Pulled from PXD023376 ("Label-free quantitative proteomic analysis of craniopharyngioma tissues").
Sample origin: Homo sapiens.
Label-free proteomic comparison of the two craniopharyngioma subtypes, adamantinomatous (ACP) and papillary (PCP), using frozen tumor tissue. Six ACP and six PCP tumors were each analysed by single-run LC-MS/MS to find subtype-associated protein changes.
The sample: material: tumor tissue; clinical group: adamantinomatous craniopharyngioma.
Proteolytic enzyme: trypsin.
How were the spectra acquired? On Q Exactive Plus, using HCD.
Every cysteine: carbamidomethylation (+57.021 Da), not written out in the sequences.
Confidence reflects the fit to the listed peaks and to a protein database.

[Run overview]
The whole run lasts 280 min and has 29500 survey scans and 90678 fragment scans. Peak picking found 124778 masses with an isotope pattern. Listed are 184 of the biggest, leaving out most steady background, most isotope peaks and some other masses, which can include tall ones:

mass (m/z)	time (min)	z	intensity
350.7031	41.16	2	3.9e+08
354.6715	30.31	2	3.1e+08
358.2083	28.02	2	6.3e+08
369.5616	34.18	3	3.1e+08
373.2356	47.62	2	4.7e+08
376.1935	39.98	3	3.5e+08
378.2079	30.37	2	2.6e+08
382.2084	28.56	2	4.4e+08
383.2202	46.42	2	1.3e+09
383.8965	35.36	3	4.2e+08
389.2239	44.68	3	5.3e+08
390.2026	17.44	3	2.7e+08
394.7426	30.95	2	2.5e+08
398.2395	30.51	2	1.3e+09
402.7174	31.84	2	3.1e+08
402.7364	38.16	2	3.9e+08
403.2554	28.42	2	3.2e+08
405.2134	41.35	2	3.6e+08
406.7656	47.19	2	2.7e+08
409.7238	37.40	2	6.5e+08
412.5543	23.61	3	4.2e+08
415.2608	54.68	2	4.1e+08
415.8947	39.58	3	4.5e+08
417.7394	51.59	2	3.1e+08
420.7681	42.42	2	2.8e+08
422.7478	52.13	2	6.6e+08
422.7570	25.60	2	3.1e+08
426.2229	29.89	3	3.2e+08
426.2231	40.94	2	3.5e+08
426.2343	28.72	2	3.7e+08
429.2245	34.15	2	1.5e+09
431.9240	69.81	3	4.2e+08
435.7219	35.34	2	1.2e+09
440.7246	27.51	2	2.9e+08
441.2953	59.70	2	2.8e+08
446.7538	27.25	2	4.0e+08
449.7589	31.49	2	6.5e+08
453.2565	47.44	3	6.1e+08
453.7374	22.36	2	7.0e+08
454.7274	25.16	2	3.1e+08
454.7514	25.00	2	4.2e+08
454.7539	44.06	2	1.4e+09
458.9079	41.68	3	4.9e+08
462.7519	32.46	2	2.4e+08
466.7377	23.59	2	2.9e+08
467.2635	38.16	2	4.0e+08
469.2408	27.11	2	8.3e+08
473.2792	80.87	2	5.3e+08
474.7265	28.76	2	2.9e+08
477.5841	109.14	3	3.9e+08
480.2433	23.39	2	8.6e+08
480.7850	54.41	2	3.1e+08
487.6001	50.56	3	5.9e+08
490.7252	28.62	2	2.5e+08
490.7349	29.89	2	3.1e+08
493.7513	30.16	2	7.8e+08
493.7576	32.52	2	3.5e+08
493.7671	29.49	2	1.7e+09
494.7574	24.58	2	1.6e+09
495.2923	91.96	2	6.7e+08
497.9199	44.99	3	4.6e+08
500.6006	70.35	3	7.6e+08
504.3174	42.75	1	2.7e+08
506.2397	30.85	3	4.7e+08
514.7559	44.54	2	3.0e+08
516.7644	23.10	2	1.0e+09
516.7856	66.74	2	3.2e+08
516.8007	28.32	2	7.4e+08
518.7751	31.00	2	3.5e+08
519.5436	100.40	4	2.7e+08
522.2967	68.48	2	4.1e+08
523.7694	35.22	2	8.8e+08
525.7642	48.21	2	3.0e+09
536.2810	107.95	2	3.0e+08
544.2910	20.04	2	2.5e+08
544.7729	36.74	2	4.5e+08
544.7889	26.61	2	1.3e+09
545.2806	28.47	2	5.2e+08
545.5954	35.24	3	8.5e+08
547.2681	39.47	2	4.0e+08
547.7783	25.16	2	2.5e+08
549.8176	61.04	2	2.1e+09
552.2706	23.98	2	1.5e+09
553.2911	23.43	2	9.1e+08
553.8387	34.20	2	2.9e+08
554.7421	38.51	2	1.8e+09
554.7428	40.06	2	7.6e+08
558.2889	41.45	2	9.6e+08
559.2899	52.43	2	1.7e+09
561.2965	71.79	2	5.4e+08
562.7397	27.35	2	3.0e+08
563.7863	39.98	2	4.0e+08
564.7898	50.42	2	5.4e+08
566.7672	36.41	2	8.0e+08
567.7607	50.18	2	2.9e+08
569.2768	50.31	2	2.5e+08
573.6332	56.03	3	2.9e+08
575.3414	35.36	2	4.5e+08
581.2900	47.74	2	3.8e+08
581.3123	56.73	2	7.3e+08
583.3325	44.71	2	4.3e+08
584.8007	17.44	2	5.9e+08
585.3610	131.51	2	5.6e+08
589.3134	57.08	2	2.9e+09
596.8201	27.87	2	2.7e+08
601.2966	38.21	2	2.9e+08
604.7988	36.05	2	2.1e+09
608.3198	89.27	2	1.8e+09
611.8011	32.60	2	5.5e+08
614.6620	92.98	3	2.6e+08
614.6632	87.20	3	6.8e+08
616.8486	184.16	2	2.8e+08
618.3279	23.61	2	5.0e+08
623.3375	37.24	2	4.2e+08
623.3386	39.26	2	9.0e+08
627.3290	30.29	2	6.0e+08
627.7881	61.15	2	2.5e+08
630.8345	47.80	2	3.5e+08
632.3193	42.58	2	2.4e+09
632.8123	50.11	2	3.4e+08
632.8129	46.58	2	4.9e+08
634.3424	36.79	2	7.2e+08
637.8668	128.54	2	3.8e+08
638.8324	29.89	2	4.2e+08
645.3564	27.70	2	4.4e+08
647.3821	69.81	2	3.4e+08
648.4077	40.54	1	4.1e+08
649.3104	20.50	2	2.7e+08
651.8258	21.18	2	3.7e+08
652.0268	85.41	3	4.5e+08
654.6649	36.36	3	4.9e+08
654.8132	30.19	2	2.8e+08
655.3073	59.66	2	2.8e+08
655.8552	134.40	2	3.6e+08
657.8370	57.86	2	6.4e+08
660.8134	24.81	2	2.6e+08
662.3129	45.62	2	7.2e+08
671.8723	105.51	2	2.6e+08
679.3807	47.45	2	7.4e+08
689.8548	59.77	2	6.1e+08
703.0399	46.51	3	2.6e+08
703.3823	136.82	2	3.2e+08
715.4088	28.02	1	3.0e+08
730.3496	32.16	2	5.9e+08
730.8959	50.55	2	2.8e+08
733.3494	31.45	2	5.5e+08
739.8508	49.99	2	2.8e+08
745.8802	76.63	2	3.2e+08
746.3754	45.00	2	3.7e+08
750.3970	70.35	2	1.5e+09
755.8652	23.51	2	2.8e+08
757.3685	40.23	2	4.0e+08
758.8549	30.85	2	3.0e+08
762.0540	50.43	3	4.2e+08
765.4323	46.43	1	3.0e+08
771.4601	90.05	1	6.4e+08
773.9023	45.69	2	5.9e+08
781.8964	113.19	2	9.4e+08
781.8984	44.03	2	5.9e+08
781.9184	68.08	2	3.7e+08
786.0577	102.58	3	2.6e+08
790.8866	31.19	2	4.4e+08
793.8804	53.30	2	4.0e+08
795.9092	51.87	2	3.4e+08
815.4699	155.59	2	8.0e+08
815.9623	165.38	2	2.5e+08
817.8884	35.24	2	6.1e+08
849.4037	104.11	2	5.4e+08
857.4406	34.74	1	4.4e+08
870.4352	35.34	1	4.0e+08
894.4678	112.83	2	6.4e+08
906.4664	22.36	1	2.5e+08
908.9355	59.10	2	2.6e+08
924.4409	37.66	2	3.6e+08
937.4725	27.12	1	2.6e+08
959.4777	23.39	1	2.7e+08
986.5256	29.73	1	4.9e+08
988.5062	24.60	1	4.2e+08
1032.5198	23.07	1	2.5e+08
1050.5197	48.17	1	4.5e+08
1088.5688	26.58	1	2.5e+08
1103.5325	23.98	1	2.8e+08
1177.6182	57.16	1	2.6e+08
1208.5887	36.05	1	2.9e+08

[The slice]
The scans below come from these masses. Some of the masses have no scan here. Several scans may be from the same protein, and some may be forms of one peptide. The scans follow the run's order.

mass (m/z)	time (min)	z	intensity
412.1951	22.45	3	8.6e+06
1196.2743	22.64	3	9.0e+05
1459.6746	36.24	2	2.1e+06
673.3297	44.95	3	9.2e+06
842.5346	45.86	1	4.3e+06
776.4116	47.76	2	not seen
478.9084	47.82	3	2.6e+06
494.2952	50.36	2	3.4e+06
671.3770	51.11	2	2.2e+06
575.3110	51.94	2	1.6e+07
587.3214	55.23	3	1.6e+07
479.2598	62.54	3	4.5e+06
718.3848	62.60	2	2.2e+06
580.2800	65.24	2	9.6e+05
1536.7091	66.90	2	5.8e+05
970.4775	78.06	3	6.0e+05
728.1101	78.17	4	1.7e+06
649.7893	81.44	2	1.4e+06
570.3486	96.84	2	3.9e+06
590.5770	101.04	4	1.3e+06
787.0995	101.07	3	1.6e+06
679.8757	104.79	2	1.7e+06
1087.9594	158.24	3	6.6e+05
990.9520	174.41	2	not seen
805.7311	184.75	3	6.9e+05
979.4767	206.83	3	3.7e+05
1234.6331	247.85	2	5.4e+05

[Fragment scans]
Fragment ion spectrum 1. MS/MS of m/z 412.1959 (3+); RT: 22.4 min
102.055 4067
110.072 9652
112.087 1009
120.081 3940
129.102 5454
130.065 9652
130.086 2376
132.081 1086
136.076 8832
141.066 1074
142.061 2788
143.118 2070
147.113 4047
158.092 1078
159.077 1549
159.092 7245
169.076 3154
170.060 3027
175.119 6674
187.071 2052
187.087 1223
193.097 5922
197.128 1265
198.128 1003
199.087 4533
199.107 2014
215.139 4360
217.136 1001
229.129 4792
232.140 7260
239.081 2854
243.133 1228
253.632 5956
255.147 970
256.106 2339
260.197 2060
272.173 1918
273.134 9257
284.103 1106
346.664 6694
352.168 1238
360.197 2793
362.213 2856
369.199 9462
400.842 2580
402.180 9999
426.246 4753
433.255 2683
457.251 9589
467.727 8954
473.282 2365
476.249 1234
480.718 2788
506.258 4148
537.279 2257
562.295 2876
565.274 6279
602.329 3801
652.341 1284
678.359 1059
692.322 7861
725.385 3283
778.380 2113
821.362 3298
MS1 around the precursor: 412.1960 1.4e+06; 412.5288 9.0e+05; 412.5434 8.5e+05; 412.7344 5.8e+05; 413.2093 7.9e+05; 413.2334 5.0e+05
Ion assignments: y1 (175.119); y2 (232.140); y3 (369.199); y4 (506.258); y4++ (253.632); y6 (692.322); y6++ (346.664); y7 (821.362); y8++ (467.727); y1-NH3 (158.092); y3-NH3 (352.168); y7-H2O++ (402.180); b2-NH3 (284.103); a2 (273.134); internal-EG-CO (159.077); internal-EG (187.071); internal-LE-CO (215.139); internal-LE (243.133); imm E (102.055); imm H (110.072); imm R-NH3 (112.087); imm W (159.092)
Best match: NWLEGEHHGR
ID confidence: 0.99
Lower-ranked matches: none in contention
Source protein: Vinexin (SORBS3, O60504)

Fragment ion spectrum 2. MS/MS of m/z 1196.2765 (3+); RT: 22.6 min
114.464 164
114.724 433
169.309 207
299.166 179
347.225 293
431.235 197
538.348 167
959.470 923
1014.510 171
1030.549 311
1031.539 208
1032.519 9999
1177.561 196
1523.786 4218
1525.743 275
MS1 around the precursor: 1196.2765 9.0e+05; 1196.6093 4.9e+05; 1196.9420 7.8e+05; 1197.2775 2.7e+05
Ion assignments: no assignments
Best match: no reliable match

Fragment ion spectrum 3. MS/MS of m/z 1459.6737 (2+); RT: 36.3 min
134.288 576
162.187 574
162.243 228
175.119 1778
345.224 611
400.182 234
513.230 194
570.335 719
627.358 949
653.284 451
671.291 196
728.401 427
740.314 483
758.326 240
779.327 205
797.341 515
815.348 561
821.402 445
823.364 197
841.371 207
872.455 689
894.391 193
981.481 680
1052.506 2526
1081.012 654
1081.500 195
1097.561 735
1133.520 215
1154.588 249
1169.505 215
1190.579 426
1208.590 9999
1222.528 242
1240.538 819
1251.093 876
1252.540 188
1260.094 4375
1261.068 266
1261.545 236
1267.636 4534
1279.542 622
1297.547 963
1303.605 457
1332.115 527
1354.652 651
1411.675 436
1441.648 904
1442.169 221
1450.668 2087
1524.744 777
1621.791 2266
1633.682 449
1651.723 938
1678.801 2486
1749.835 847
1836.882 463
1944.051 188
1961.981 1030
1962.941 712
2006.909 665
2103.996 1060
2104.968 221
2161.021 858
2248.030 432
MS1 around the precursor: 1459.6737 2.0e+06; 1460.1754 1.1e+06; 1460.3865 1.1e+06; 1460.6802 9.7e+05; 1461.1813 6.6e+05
Ion assignments: y1 (175.119); y3 (345.224); y5 (570.335); y6 (627.358); y7 (728.401); y9 (872.455); y11 (1097.561); y12 (1154.588); y13 (1267.636); y14 (1354.652); y15 (1411.675); y16 (1524.744); y17 (1621.791); y18 (1678.801); y19 (1749.835); y20 (1836.882); y23 (2103.996); y23++ (1052.506); y24 (2161.021); y24++ (1081.012); y25 (2248.030); y28++ (1260.094); y29++ (1303.605); y30++ (1332.115); b5 (400.182); b6 (513.230); b8 (671.291); b9 (758.326); b10 (815.348); b14 (1169.505); b15 (1240.538); b16 (1297.547); b20 (1651.723); y28-H2O++ (1251.093); b8-H2O (653.284); b9-H2O (740.314); b10-H2O (797.341); b11-H2O (894.391); b15-H2O (1222.528); b16-H2O (1279.542); b20-H2O (1633.682); precursor-H2O++ (1450.668)
Best match: GPTGSP(ox)GTSGPP(ox)GSAGPP(ox)GSP(ox)GPQGSTGPQGIR
ID confidence: 0.75
Lower-ranked matches: none in contention
Source protein: Collagen alpha-2(V) chain (COL5A2, P05997), if the peptide is right

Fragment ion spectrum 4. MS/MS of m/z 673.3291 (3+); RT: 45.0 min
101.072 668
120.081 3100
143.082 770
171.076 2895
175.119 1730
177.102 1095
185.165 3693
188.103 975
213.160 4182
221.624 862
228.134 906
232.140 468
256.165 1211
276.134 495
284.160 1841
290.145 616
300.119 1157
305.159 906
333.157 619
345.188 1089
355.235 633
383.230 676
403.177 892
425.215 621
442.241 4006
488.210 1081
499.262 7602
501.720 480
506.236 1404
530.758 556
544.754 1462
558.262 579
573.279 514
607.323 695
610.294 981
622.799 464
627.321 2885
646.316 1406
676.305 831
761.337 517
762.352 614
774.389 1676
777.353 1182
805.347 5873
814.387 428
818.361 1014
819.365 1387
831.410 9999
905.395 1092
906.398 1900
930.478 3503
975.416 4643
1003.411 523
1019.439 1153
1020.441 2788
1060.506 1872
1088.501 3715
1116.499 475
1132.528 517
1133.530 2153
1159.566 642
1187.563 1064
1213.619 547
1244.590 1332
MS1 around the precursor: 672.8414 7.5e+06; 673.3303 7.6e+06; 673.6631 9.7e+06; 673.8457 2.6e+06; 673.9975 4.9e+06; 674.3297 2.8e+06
Ion assignments: no assignments
Best match: unassigned

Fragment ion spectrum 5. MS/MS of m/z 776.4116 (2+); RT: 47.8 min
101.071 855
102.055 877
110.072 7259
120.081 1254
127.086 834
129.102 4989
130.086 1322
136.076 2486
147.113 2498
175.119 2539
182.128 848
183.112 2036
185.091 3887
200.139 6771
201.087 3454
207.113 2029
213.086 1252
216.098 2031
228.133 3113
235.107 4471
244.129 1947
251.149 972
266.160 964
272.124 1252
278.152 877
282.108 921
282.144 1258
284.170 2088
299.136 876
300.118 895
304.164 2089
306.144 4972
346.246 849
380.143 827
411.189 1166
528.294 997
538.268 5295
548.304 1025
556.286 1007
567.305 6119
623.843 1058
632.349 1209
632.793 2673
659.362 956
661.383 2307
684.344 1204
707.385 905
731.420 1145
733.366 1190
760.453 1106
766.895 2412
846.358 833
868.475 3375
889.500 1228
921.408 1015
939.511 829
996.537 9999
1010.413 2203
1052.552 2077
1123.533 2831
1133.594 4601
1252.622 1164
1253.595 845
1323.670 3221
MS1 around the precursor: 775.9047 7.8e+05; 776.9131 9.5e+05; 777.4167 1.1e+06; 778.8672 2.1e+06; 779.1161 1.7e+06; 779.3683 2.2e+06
Ion assignments: y1 (175.119); y5 (632.349); y6 (731.420); y7 (868.475); y8 (939.511); y9 (996.537); y10 (1133.594); y10++ (567.305); y11++ (623.843); y12++ (659.362); b2 (235.107); b3 (306.144); b5 (556.286); b7 (684.344); a2 (207.113); a3 (278.152); a5 (528.294); internal-LH (251.149); imm H (110.072); imm F (120.081)
Best match: SFALHGAHVILACR
ID confidence: 0.99
Lower-ranked matches: none in contention
Source protein: WW domain-containing oxidoreductase (WWOX, Q9NZC7)

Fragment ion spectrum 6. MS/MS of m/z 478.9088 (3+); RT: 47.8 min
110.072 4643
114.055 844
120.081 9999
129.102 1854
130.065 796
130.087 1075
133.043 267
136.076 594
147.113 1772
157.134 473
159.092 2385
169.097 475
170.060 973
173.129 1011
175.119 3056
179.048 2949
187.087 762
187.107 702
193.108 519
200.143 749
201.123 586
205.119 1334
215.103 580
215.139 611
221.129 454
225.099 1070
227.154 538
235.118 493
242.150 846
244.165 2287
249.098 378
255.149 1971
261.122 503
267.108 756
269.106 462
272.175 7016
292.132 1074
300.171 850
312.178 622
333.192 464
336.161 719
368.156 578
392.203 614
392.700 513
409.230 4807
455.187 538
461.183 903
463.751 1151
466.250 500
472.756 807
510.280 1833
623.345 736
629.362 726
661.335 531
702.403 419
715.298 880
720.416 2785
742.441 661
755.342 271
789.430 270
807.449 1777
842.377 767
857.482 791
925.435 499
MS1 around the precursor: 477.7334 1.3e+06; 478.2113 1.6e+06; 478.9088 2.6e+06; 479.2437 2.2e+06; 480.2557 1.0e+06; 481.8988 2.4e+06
Ion assignments: y1 (175.119); y2 (312.178); y3 (409.230); y3++ (205.119); y4 (510.280); y6 (720.416); y7 (807.449); y8++ (472.756); y11++ (661.335); b1 (114.055); b2 (261.122); b6 (715.298); b8 (925.435); y3-NH3 (392.203); y6-H2O (702.403); y7-H2O (789.430); y8-H2O++ (463.751); internal-LT (215.139); internal-HS (225.099); internal-PH (235.118); internal-EH-H2O (249.098); internal-EH (267.108); internal-TEH (368.156); internal-TEHS (455.187); imm H (110.072); imm F (120.081)
Best match: (ac)-AFTEHSPLTPHR
ID confidence: 0.99
Lower-ranked matches: none in contention
Source protein: Ciliary neurotrophic factor (CNTF, P26441)

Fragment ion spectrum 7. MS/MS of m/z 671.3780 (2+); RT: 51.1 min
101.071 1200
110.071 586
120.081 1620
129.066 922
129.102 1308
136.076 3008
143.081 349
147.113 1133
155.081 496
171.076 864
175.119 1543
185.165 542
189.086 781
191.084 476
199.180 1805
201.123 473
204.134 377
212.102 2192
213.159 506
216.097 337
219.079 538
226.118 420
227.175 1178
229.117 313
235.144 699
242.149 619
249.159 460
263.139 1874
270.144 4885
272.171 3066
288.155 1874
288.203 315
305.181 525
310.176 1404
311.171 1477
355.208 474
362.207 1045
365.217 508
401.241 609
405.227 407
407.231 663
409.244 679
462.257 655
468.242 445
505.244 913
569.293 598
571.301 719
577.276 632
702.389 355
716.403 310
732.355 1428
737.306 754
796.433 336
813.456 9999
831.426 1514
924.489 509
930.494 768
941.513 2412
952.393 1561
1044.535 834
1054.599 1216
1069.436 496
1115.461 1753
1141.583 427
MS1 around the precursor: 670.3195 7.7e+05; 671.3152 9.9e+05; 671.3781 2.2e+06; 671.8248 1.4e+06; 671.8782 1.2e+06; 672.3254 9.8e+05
Ion assignments: y1 (175.119); y2 (288.203); y6 (716.403); y7 (813.456); y7++ (407.231); y8 (941.513); y9 (1054.599); b2 (189.086); b3 (288.155); b4 (401.241); y7-NH3 (796.433); y8-NH3 (924.489); y8-H2O++ (462.257); b2-H2O (171.076); b3-H2O (270.144); imm Q (101.071)
Best match: STVLQPSNQVLR
ID confidence: 0.99
Lower-ranked matches: none in contention
Source protein: Vinexin (SORBS3, O60504)

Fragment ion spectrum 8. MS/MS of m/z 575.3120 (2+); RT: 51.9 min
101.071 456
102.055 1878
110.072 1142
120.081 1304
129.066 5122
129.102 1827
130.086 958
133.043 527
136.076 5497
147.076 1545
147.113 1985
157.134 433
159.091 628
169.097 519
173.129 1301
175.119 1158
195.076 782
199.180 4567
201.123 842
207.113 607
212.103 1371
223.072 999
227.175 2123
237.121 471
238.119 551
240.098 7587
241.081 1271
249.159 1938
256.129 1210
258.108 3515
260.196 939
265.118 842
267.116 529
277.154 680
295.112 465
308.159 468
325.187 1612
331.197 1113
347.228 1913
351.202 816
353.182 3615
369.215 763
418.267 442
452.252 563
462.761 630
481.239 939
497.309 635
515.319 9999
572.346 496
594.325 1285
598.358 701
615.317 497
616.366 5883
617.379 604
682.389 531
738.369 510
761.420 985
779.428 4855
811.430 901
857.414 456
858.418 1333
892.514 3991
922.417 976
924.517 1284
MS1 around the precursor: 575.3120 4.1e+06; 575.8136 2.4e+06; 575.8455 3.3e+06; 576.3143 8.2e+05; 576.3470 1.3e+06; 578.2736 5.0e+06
Ion assignments: y1 (147.113); y2 (260.196); y3 (347.228); y4 (418.267); y5 (515.319); y6 (616.366); y7 (779.428); y8 (892.514); b2 (258.108); y1-H2O (129.102); y1-NH3 (130.086); y5-H2O (497.309); y5-H2O++ (249.159); y6-H2O (598.358); y7-H2O (761.420); b2-H2O (240.098); b2-NH3 (241.081); b3-H2O (353.182); a1 (102.055); internal-PA (169.097); internal-SL-CO (173.129); internal-SL (201.123); internal-YT-CO (237.121); internal-PAS-H2O (238.119); internal-PAS (256.129); internal-YT (265.118); internal-LY (277.154); internal-PASL (369.215); imm Q (101.071); imm Y (136.076)
Best match: EQLYTPASLK
ID confidence: 0.99
Lower-ranked matches: none in contention
Source protein: OX-2 membrane glycoprotein (CD200, P41217)

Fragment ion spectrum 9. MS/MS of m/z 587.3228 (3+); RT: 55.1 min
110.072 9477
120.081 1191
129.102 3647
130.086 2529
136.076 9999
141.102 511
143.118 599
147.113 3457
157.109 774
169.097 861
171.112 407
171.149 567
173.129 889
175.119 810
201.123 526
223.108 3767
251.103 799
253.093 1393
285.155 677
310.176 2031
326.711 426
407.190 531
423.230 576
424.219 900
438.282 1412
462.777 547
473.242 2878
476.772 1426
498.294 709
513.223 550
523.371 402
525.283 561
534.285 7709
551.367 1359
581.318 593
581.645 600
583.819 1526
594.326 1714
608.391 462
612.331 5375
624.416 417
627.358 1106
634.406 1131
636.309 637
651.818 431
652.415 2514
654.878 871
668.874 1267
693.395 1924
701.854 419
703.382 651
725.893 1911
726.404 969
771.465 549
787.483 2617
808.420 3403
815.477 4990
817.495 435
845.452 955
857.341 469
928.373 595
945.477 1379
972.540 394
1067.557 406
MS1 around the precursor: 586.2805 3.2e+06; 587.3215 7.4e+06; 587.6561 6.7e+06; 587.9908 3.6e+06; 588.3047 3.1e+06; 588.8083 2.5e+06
Ion assignments: y1 (147.113); y2 (310.176); y3 (424.219); y5 (594.326); y6 (693.395); y7 (808.420); y8 (945.477); y8++ (473.242); b4 (438.282); b5 (551.367); b6 (652.415); b6++ (326.711); b7 (815.477); b8++ (476.772); b9 (1067.557); b9++ (534.285); b10++ (583.819); b11++ (612.331); b12++ (668.874); b13++ (725.893); y1-H2O (129.102); y1-NH3 (130.086); y3-NH3 (407.190); b6-H2O (634.406); b9-H2O++ (525.283); a5 (523.371); a6 (624.416); a7 (787.483); precursor-H2O+++ (581.318); precursor-NH3+++ (581.645); internal-PA-CO (141.102); internal-GL-CO (143.118); internal-PA (169.097); internal-GL (171.112); internal-HD (253.093); internal-GLN (285.155); imm H (110.072); imm Y (136.076)
Best match: RPAILTYHDVGLNYK
ID confidence: 0.99
Lower-ranked matches: none in contention
Source protein: Protein NDRG2 (NDRG2, Q9UN36)

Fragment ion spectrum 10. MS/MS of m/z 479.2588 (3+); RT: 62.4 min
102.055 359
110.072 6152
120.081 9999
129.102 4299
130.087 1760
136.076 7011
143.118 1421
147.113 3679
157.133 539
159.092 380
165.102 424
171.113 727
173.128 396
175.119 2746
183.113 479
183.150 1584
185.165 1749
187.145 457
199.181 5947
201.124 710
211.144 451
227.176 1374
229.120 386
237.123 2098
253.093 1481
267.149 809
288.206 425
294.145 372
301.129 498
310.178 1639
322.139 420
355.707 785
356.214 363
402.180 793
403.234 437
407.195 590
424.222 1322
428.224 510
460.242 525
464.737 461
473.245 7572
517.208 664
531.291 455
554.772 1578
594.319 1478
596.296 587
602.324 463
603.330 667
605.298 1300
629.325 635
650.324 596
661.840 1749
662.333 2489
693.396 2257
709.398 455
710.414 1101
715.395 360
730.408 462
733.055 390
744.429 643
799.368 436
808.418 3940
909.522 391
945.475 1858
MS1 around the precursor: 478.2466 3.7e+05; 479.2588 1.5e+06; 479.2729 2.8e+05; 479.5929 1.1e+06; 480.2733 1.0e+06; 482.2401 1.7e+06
Compared with scan 9, the neutral mass is about 324.19 Da lighter. The peaks in common include scan 9's y1, y2, y3, y5, y6, y7, y8 and y8++. Moved by the same mass: scan 9's b5 to 227.176 (b2 here).
Ion assignments: y1 (147.113); y2 (310.178); y3 (424.222); y5 (594.319); y6 (693.396); y7 (808.418); y8 (945.475); y8++ (473.245); y9++ (554.772); y10++ (605.298); y11++ (661.840); b2 (227.176); y1-H2O (129.102); y1-NH3 (130.087); y3-NH3 (407.195); y8-NH3++ (464.737); y10-H2O++ (596.296); a2 (199.181); internal-GL-CO (143.118); internal-GL (171.113); internal-HD (253.093); internal-YH (301.129); internal-TYH (402.180); internal-TYHD (517.208); imm H (110.072); imm Y (136.076)
Best match: ILTYHDVGLNYK
ID confidence: 0.99
Lower-ranked matches: none in contention
Source protein: Protein NDRG2 (NDRG2, Q9UN36)

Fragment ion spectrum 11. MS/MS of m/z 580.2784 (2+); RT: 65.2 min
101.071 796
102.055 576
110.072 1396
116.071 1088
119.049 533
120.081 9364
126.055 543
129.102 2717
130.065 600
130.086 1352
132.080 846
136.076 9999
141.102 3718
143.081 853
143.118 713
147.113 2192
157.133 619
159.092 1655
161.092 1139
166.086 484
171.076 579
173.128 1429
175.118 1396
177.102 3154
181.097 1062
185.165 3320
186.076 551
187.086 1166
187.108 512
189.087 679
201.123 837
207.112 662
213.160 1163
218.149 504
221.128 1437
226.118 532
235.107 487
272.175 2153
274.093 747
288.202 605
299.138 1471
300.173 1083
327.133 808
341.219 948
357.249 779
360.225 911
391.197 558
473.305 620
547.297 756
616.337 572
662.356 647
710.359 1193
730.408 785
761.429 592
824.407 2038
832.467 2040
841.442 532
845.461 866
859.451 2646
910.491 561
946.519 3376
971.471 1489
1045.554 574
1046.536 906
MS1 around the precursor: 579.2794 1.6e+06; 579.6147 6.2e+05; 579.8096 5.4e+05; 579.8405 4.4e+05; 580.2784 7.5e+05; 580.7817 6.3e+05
Ion assignments: y1 (166.086); y4 (391.197); y5 (547.297); y6 (710.359); y7 (824.407); y8 (971.471); b2 (189.087); b2-H2O (171.076); a2 (161.092); internal-PGA (226.118); imm F (120.081); imm Y (136.076)
Best match: STFNYRPGAF
ID confidence: 0.90
Lower-ranked matches: none in contention
Source protein: Vinexin (SORBS3, O60504)

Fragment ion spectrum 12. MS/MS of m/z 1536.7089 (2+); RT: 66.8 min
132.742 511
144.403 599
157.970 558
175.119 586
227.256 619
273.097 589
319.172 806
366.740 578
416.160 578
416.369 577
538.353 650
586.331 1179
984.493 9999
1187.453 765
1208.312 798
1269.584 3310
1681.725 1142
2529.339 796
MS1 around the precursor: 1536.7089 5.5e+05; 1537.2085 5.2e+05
Ion assignments: y1 (175.119); y3 (319.172); y6 (586.331); y10 (984.493); y13 (1269.584)
Best match: GPQGLQGQQGGAGPTGP(ox)P(ox)GEP(ox)GDP(ox)GPMGPIGSR
ID confidence: 0.20
Lower-ranked matches: GP(ox)QGLQGQQGGAGPTGPP(ox)GEP(ox)GDP(ox)GPMGPIGSR - 0.05; GPQGLQGQQGGAGP(ox)TGPP(ox)GEP(ox)GDP(ox)GPMGPIGSR - 0.05
Same sequence; the site is what is uncertain.
Source protein: Collagen alpha-2(V) chain (COL5A2, P05997), if the peptide is right

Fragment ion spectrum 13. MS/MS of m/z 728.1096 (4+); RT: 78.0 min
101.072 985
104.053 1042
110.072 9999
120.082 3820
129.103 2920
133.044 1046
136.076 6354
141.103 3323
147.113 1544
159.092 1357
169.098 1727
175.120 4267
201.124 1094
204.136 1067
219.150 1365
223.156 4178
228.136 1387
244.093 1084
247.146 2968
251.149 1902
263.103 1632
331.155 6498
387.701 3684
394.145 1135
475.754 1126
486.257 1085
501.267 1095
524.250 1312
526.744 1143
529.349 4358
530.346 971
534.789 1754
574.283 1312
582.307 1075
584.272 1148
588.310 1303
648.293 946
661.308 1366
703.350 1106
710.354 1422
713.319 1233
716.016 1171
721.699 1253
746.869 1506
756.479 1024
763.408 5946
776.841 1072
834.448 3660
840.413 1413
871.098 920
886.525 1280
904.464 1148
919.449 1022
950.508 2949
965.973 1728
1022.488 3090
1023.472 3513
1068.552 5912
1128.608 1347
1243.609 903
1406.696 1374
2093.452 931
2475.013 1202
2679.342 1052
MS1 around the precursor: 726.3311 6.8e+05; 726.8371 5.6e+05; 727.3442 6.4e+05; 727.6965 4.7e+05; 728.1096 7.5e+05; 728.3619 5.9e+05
Ion assignments: y1 (175.120); y7 (763.408); y8 (834.448); y9++ (486.257); y10 (1068.552); y10++ (534.789); y13++ (703.350); y14++ (746.869); y25+++ (871.098); b2 (169.098); b5 (582.307); b9 (904.464); b10++ (501.267); b21+++ (716.016); b24+++ (840.413); y20-H2O++ (1022.488); a2 (141.103); imm Q (101.072); imm H (110.072); imm Y (136.076); imm W (159.092)
Best match: APEQRPPAGPASAWSSSYPHAPYLGSAR isolated at M+1
ID confidence: 0.90
Lower-ranked matches: none in contention
Source protein: Vinexin (SORBS3, O60504)

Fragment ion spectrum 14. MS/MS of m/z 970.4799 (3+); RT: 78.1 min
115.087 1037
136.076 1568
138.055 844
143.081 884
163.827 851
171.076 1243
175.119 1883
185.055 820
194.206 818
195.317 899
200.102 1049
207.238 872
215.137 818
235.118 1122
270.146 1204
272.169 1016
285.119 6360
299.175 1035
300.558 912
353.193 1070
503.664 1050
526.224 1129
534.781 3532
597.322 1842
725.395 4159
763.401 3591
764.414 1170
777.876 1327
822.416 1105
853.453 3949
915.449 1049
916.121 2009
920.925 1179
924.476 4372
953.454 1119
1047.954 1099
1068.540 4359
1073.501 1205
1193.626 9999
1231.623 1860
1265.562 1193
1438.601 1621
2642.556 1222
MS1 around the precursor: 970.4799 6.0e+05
Ion assignments: y1 (175.119); y7 (763.401); y10 (1068.540); y10++ (534.781); y11 (1231.623); b18++ (920.925); b21++ (1073.501); a3 (270.146); imm Y (136.076)
Best match: APEQRPPAGPASAWSSSYPHAPYLGSAR isolated at M+1
ID confidence: 0.60
Lower-ranked matches: none in contention
Source protein: Vinexin (SORBS3, O60504), if the peptide is right

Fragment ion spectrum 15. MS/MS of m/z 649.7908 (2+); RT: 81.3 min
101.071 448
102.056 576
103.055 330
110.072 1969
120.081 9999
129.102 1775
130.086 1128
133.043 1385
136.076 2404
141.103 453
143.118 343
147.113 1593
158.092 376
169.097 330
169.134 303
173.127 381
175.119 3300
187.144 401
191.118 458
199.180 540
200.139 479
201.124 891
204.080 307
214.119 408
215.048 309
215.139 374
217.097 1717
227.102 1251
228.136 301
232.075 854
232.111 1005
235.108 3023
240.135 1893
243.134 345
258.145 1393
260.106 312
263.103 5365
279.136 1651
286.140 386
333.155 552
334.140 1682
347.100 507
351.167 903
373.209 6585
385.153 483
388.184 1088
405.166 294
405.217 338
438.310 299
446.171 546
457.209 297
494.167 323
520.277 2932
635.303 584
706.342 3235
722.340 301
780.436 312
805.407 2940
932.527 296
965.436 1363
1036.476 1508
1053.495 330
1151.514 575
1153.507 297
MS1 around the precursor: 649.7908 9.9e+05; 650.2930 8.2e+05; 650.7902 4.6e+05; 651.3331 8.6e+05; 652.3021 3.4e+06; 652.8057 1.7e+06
Ion assignments: y1 (147.113); y3 (373.209); y4 (520.277); y5 (635.303); y6 (706.342); y7 (805.407); y8 (965.436); y9 (1036.476); b2 (263.103); b3 (334.140); b4 (494.167); y1-H2O (129.102); y1-NH3 (130.086); y2-H2O (258.145); a2 (235.108); internal-AC-CO (204.080); internal-PE (227.102); internal-AC (232.075); internal-CV-CO (232.111); internal-CV (260.106); internal-VAD (286.140); internal-DAC (347.100); internal-DACV (446.171); imm E (102.056); imm F (120.081); imm C(cam) (133.043)
Best match: FDACVADFPEK
ID confidence: 0.99
Lower-ranked matches: none in contention
Source protein: Sorting nexin-17 (SNX17, Q15036)

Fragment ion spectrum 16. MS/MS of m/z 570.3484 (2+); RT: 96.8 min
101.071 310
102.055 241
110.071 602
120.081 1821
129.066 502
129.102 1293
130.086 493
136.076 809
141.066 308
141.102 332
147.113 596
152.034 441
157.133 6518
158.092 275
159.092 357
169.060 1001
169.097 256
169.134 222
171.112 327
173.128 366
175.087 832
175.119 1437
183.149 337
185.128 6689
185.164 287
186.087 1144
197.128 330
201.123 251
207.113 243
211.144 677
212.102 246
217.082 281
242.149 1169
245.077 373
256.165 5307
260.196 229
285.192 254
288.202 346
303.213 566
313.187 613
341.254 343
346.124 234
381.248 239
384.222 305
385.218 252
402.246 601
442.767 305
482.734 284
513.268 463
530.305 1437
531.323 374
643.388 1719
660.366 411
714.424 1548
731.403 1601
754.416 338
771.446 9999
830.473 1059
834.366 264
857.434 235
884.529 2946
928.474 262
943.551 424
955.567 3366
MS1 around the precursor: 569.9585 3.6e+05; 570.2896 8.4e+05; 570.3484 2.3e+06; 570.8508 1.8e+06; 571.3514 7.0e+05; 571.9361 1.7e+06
Ion assignments: y1 (175.119); y2 (288.202); y3 (402.246); y4 (530.305); y5 (643.388); y6 (714.424); y7 (771.446); y8 (884.529); y8++ (442.767); y9 (955.567); b2 (185.128); b3 (256.165); y1-NH3 (158.092); y3-NH3 (385.218); y7-NH3 (754.416); a2 (157.133); internal-GA (129.066); internal-LG (171.112); internal-LQ (242.149); internal-ALQ (313.187); imm Q (101.071)
Best match: ALALGALQNIR
ID confidence: 0.99
Lower-ranked matches: none in contention
Source protein: Collagen alpha-1(XII) chain (COL12A1, Q99715)

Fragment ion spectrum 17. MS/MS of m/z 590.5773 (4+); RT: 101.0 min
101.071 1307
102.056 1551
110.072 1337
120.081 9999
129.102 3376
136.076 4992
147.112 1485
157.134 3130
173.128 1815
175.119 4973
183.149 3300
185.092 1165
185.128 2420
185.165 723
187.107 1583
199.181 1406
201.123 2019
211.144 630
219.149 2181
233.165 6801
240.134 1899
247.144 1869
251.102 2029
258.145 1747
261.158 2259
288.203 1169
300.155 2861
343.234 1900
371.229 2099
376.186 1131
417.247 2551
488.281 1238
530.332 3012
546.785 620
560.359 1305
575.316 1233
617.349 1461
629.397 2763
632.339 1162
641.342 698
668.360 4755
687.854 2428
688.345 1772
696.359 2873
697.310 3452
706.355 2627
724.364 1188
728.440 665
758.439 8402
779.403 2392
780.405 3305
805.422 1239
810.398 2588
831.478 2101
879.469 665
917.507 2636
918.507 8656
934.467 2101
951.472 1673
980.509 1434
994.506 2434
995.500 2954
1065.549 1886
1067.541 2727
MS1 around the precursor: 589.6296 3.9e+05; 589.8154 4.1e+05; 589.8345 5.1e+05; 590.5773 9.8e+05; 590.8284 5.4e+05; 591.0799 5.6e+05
Ion assignments: y1 (175.119); y3 (417.247); y4 (530.332); y5 (629.397); y6 (758.439); y17+++ (641.342); b6 (668.360); b9 (951.472); b12++ (632.339); b13++ (696.359); b4-NH3++ (211.144); b8-NH3 (805.422); b9-NH3 (934.467); b13-NH3++ (687.854); imm Q (101.071); imm E (102.056)
Best match: KPLVDDPGEKPSQPIEVLLER
ID confidence: 0.99
Lower-ranked matches: none in contention
Source protein: Vinexin (SORBS3, O60504)
Another precursor seems to contribute: ISGLIYEETR/2 at m/z 590.81, with b2 (201.123); b3 (258.145); b4 (371.229); y5 (697.310); y6 (810.398); y8 (980.509); y9 (1067.541)

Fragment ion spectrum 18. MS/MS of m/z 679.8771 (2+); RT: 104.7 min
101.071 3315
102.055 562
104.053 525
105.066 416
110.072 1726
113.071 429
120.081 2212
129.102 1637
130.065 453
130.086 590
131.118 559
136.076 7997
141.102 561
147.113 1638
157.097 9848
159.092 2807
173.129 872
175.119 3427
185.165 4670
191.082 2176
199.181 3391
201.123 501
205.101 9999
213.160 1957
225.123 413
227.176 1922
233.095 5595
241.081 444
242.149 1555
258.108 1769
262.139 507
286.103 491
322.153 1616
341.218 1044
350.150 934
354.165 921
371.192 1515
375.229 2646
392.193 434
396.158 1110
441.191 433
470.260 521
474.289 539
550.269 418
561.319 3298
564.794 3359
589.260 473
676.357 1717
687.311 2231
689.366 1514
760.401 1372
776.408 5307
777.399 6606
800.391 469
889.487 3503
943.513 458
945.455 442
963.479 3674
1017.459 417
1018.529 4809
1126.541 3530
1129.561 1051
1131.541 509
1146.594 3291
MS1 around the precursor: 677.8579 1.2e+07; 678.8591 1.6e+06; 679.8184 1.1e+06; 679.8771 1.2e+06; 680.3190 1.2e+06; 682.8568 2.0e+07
Ion assignments: y1 (175.119); y3 (375.229); y4 (561.319); y5 (689.366); y6 (776.408); y7 (889.487); y8 (1018.529); y9 (1146.594); b2 (213.160); b3 (341.218); b4 (470.260); y9-NH3 (1129.561); y9-H2O++ (564.794); a2 (185.165); internal-LQE (371.192); imm Q (101.071); imm E (102.055); imm W (159.092)
Best match: VLQELSQWTVR
ID confidence: 0.99
Lower-ranked matches: none in contention
Source protein: Ciliary neurotrophic factor (CNTF, P26441)
Another precursor seems to contribute: TMYWTDSVLDK/2 at m/z 679.82, with y1 (147.113); b2 (233.095); y2 (262.139); b3 (396.158); y4 (474.289); y7 (777.399); y8 (963.479); y9 (1126.541)

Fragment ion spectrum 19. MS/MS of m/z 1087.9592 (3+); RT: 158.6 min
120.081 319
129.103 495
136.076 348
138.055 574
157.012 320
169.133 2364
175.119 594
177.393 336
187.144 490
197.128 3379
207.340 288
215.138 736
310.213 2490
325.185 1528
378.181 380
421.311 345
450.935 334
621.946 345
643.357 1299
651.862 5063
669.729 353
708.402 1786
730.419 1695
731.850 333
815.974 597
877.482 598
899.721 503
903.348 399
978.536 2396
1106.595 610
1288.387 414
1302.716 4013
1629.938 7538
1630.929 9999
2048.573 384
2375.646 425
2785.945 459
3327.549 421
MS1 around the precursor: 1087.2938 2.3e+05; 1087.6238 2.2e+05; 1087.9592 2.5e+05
Ion assignments: no assignments
Best match: unknown

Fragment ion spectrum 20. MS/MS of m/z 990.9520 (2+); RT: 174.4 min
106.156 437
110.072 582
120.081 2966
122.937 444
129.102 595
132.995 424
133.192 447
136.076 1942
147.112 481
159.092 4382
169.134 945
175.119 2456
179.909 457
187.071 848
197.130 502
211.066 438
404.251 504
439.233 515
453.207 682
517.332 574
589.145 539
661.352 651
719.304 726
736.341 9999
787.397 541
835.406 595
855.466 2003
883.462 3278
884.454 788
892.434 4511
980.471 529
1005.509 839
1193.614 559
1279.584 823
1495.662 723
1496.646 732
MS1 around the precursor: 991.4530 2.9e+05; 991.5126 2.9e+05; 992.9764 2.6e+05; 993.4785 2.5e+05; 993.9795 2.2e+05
Ion assignments: y1 (175.119); y3 (453.207); y5 (736.341); y6 (835.406); y7 (892.434); y8 (1005.509); y10 (1279.584); y12 (1495.662); b2 (187.071); y5-NH3 (719.304); internal-VP-CO (169.134); internal-VP (197.130); imm Y (136.076); imm W (159.092)
Best match: GELWDTCNIGVPWYDR
ID confidence: 0.99
Lower-ranked matches: none in contention
Source protein: Glycogen [starch] synthase, muscle (GYS1, P13807)

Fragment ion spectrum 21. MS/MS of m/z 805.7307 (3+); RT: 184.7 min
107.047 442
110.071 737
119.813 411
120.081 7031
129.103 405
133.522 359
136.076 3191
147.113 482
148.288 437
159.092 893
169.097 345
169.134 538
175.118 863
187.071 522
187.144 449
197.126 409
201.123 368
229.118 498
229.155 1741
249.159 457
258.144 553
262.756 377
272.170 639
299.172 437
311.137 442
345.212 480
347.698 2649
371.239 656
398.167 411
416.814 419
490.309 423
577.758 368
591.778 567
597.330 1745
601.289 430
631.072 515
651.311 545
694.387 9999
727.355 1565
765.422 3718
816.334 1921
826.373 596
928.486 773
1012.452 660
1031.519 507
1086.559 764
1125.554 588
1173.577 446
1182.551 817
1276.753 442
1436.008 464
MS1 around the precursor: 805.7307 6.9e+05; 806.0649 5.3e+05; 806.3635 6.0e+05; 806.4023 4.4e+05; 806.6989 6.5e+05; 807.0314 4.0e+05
Ion assignments: y1 (175.118); y2 (272.170); y3 (371.239); y5 (597.330); y5++ (299.172); y6 (694.387); y6++ (347.698); y7 (765.422); y8 (928.486); y10 (1086.559); b2 (229.118); b7 (816.334); b9 (1012.452); b10 (1125.554); b11 (1182.551); b11++ (591.778); a2 (201.123); internal-AP (169.097); internal-PV-CO (169.134); internal-PV (197.126); imm H (110.071); imm F (120.081); imm Y (136.076)
Best match: LN(deam)DGHFMPVLGFGTYAPPEVPR
ID confidence: 0.98
Lower-ranked matches: none in contention
Source protein: Aldo-keto reductase family 1 member C3 (AKR1C3, P42330) (or a close relative)

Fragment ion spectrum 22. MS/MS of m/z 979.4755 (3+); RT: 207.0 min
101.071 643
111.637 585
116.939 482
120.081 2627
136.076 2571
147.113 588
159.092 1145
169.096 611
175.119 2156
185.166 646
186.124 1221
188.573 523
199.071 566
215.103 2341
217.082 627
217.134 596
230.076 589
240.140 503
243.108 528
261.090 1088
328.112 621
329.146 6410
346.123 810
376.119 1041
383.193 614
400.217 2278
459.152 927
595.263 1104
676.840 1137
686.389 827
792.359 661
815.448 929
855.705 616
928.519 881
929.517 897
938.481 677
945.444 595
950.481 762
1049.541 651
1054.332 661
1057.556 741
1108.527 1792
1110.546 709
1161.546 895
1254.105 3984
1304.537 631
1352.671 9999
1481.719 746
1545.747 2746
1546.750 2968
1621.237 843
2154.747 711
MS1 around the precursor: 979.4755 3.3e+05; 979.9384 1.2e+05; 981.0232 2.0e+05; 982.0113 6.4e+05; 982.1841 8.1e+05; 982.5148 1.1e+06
Ion assignments: y1 (147.113); y6 (686.389); y7 (815.448); y8 (928.519); y9 (1057.556); y18++ (1110.546); y20++ (1254.105); b2 (215.103); b3 (329.146); internal-EES-H2O (328.112); internal-EES (346.123); imm Q (101.071); imm F (120.081); imm W (159.092); y8 isotope (929.517)
Best match: VDNVWTEESWN(deam)QFLQELETGQRPK isolated at M+2
ID confidence: 0.50
Lower-ranked matches: VDNVWTEESWNQFLQ(deam)ELETGQRPK isolated at M+2 - 0.15; VDNVWTEESWNQ(deam)FLQELETGQRPK isolated at M+2 - 0.10; VDNVWTEESWNQFLQELETGQRPK isolated at M+3 - 0.10
The extra dalton could be deamidation or an isotope peak.
Source protein: Vinexin (SORBS3, O60504)

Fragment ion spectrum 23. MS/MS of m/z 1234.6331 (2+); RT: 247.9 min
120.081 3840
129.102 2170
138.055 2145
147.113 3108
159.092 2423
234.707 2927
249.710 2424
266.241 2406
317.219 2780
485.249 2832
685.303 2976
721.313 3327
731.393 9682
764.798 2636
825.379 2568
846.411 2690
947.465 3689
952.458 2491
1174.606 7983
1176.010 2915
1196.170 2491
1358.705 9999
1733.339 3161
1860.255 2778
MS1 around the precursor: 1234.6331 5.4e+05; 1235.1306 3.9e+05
Ion assignments: y1 (147.113); y3 (317.219); y7 (731.393); y8 (846.411); y9 (947.465); y11 (1174.606); y13 (1358.705); b8 (721.313); y1-H2O (129.102); imm F (120.081)
Best match: IGSGSFGDIYLAINITN(deam)GEEVAVK
ID confidence: 0.90
Lower-ranked matches: none in contention
Source protein: Casein kinase I isoform alpha (CSNK1A1, P48729)

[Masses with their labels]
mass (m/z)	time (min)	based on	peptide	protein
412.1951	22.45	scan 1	NWLEGEHHGR	SORBS3
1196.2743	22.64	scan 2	unlabelled	-
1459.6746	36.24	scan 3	GPTGSP(ox)GTSGPP(ox)GSAGPP(ox)GSP(ox)GPQGSTGPQGIR (uncertain)	COL5A2, if the peptide is right
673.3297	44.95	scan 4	unlabelled	-
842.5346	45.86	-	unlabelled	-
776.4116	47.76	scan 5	SFALHGAHVILACR	WWOX
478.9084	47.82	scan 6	(ac)-AFTEHSPLTPHR	CNTF
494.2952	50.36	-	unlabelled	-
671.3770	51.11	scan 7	STVLQPSNQVLR	SORBS3
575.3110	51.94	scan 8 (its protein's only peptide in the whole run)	EQLYTPASLK	CD200 (rests on one peptide)
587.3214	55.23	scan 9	RPAILTYHDVGLNYK	NDRG2
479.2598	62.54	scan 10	ILTYHDVGLNYK	NDRG2
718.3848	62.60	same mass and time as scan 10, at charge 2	ILTYHDVGLNYK	NDRG2
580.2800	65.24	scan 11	STFNYRPGAF	SORBS3
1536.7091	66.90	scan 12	GPQGLQGQQGGAGPTGP(ox)P(ox)GEP(ox)GDP(ox)GPMGPIGSR (only a guess)	COL5A2, if the peptide is right
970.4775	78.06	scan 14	APEQRPPAGPASAWSSSYPHAPYLGSAR isolated at M+1 (uncertain)	SORBS3, if the peptide is right
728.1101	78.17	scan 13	APEQRPPAGPASAWSSSYPHAPYLGSAR isolated at M+1	SORBS3
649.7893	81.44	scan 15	FDACVADFPEK	SNX17
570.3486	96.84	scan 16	ALALGALQNIR	COL12A1
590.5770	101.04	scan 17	KPLVDDPGEKPSQPIEVLLER	SORBS3
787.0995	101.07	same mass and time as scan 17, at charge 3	KPLVDDPGEKPSQPIEVLLER	SORBS3
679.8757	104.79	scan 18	VLQELSQWTVR	CNTF
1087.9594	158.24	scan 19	unlabelled	-
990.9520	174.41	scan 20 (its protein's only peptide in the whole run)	GELWDTCNIGVPWYDR	GYS1 (rests on one peptide)
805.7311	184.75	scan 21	LN(deam)DGHFMPVLGFGTYAPPEVPR	AKR1C3 (or a close relative)
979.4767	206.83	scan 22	VDNVWTEESWN(deam)QFLQELETGQRPK isolated at M+2 (uncertain)	SORBS3
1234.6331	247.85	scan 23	IGSGSFGDIYLAINITN(deam)GEEVAVK	CSNK1A1

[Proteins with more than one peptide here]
- Scans 1, 7, 11, 13, 17 and 22: 6 peptides of Vinexin (SORBS3, O60504). These scans cover residues 207-228, 233-277, 309-336 and 416-425 of its 671 residues. Scan 14 may belong here too.
- Scans 6 and 18: 2 peptides of Ciliary neurotrophic factor (CNTF, P26441). These scans cover residues 2-13 and 161-171 of its 200 residues.
- Scans 9 and 10: 2 peptides of Protein NDRG2 (NDRG2, Q9UN36). These scans cover residues 62-76 of its 371 residues.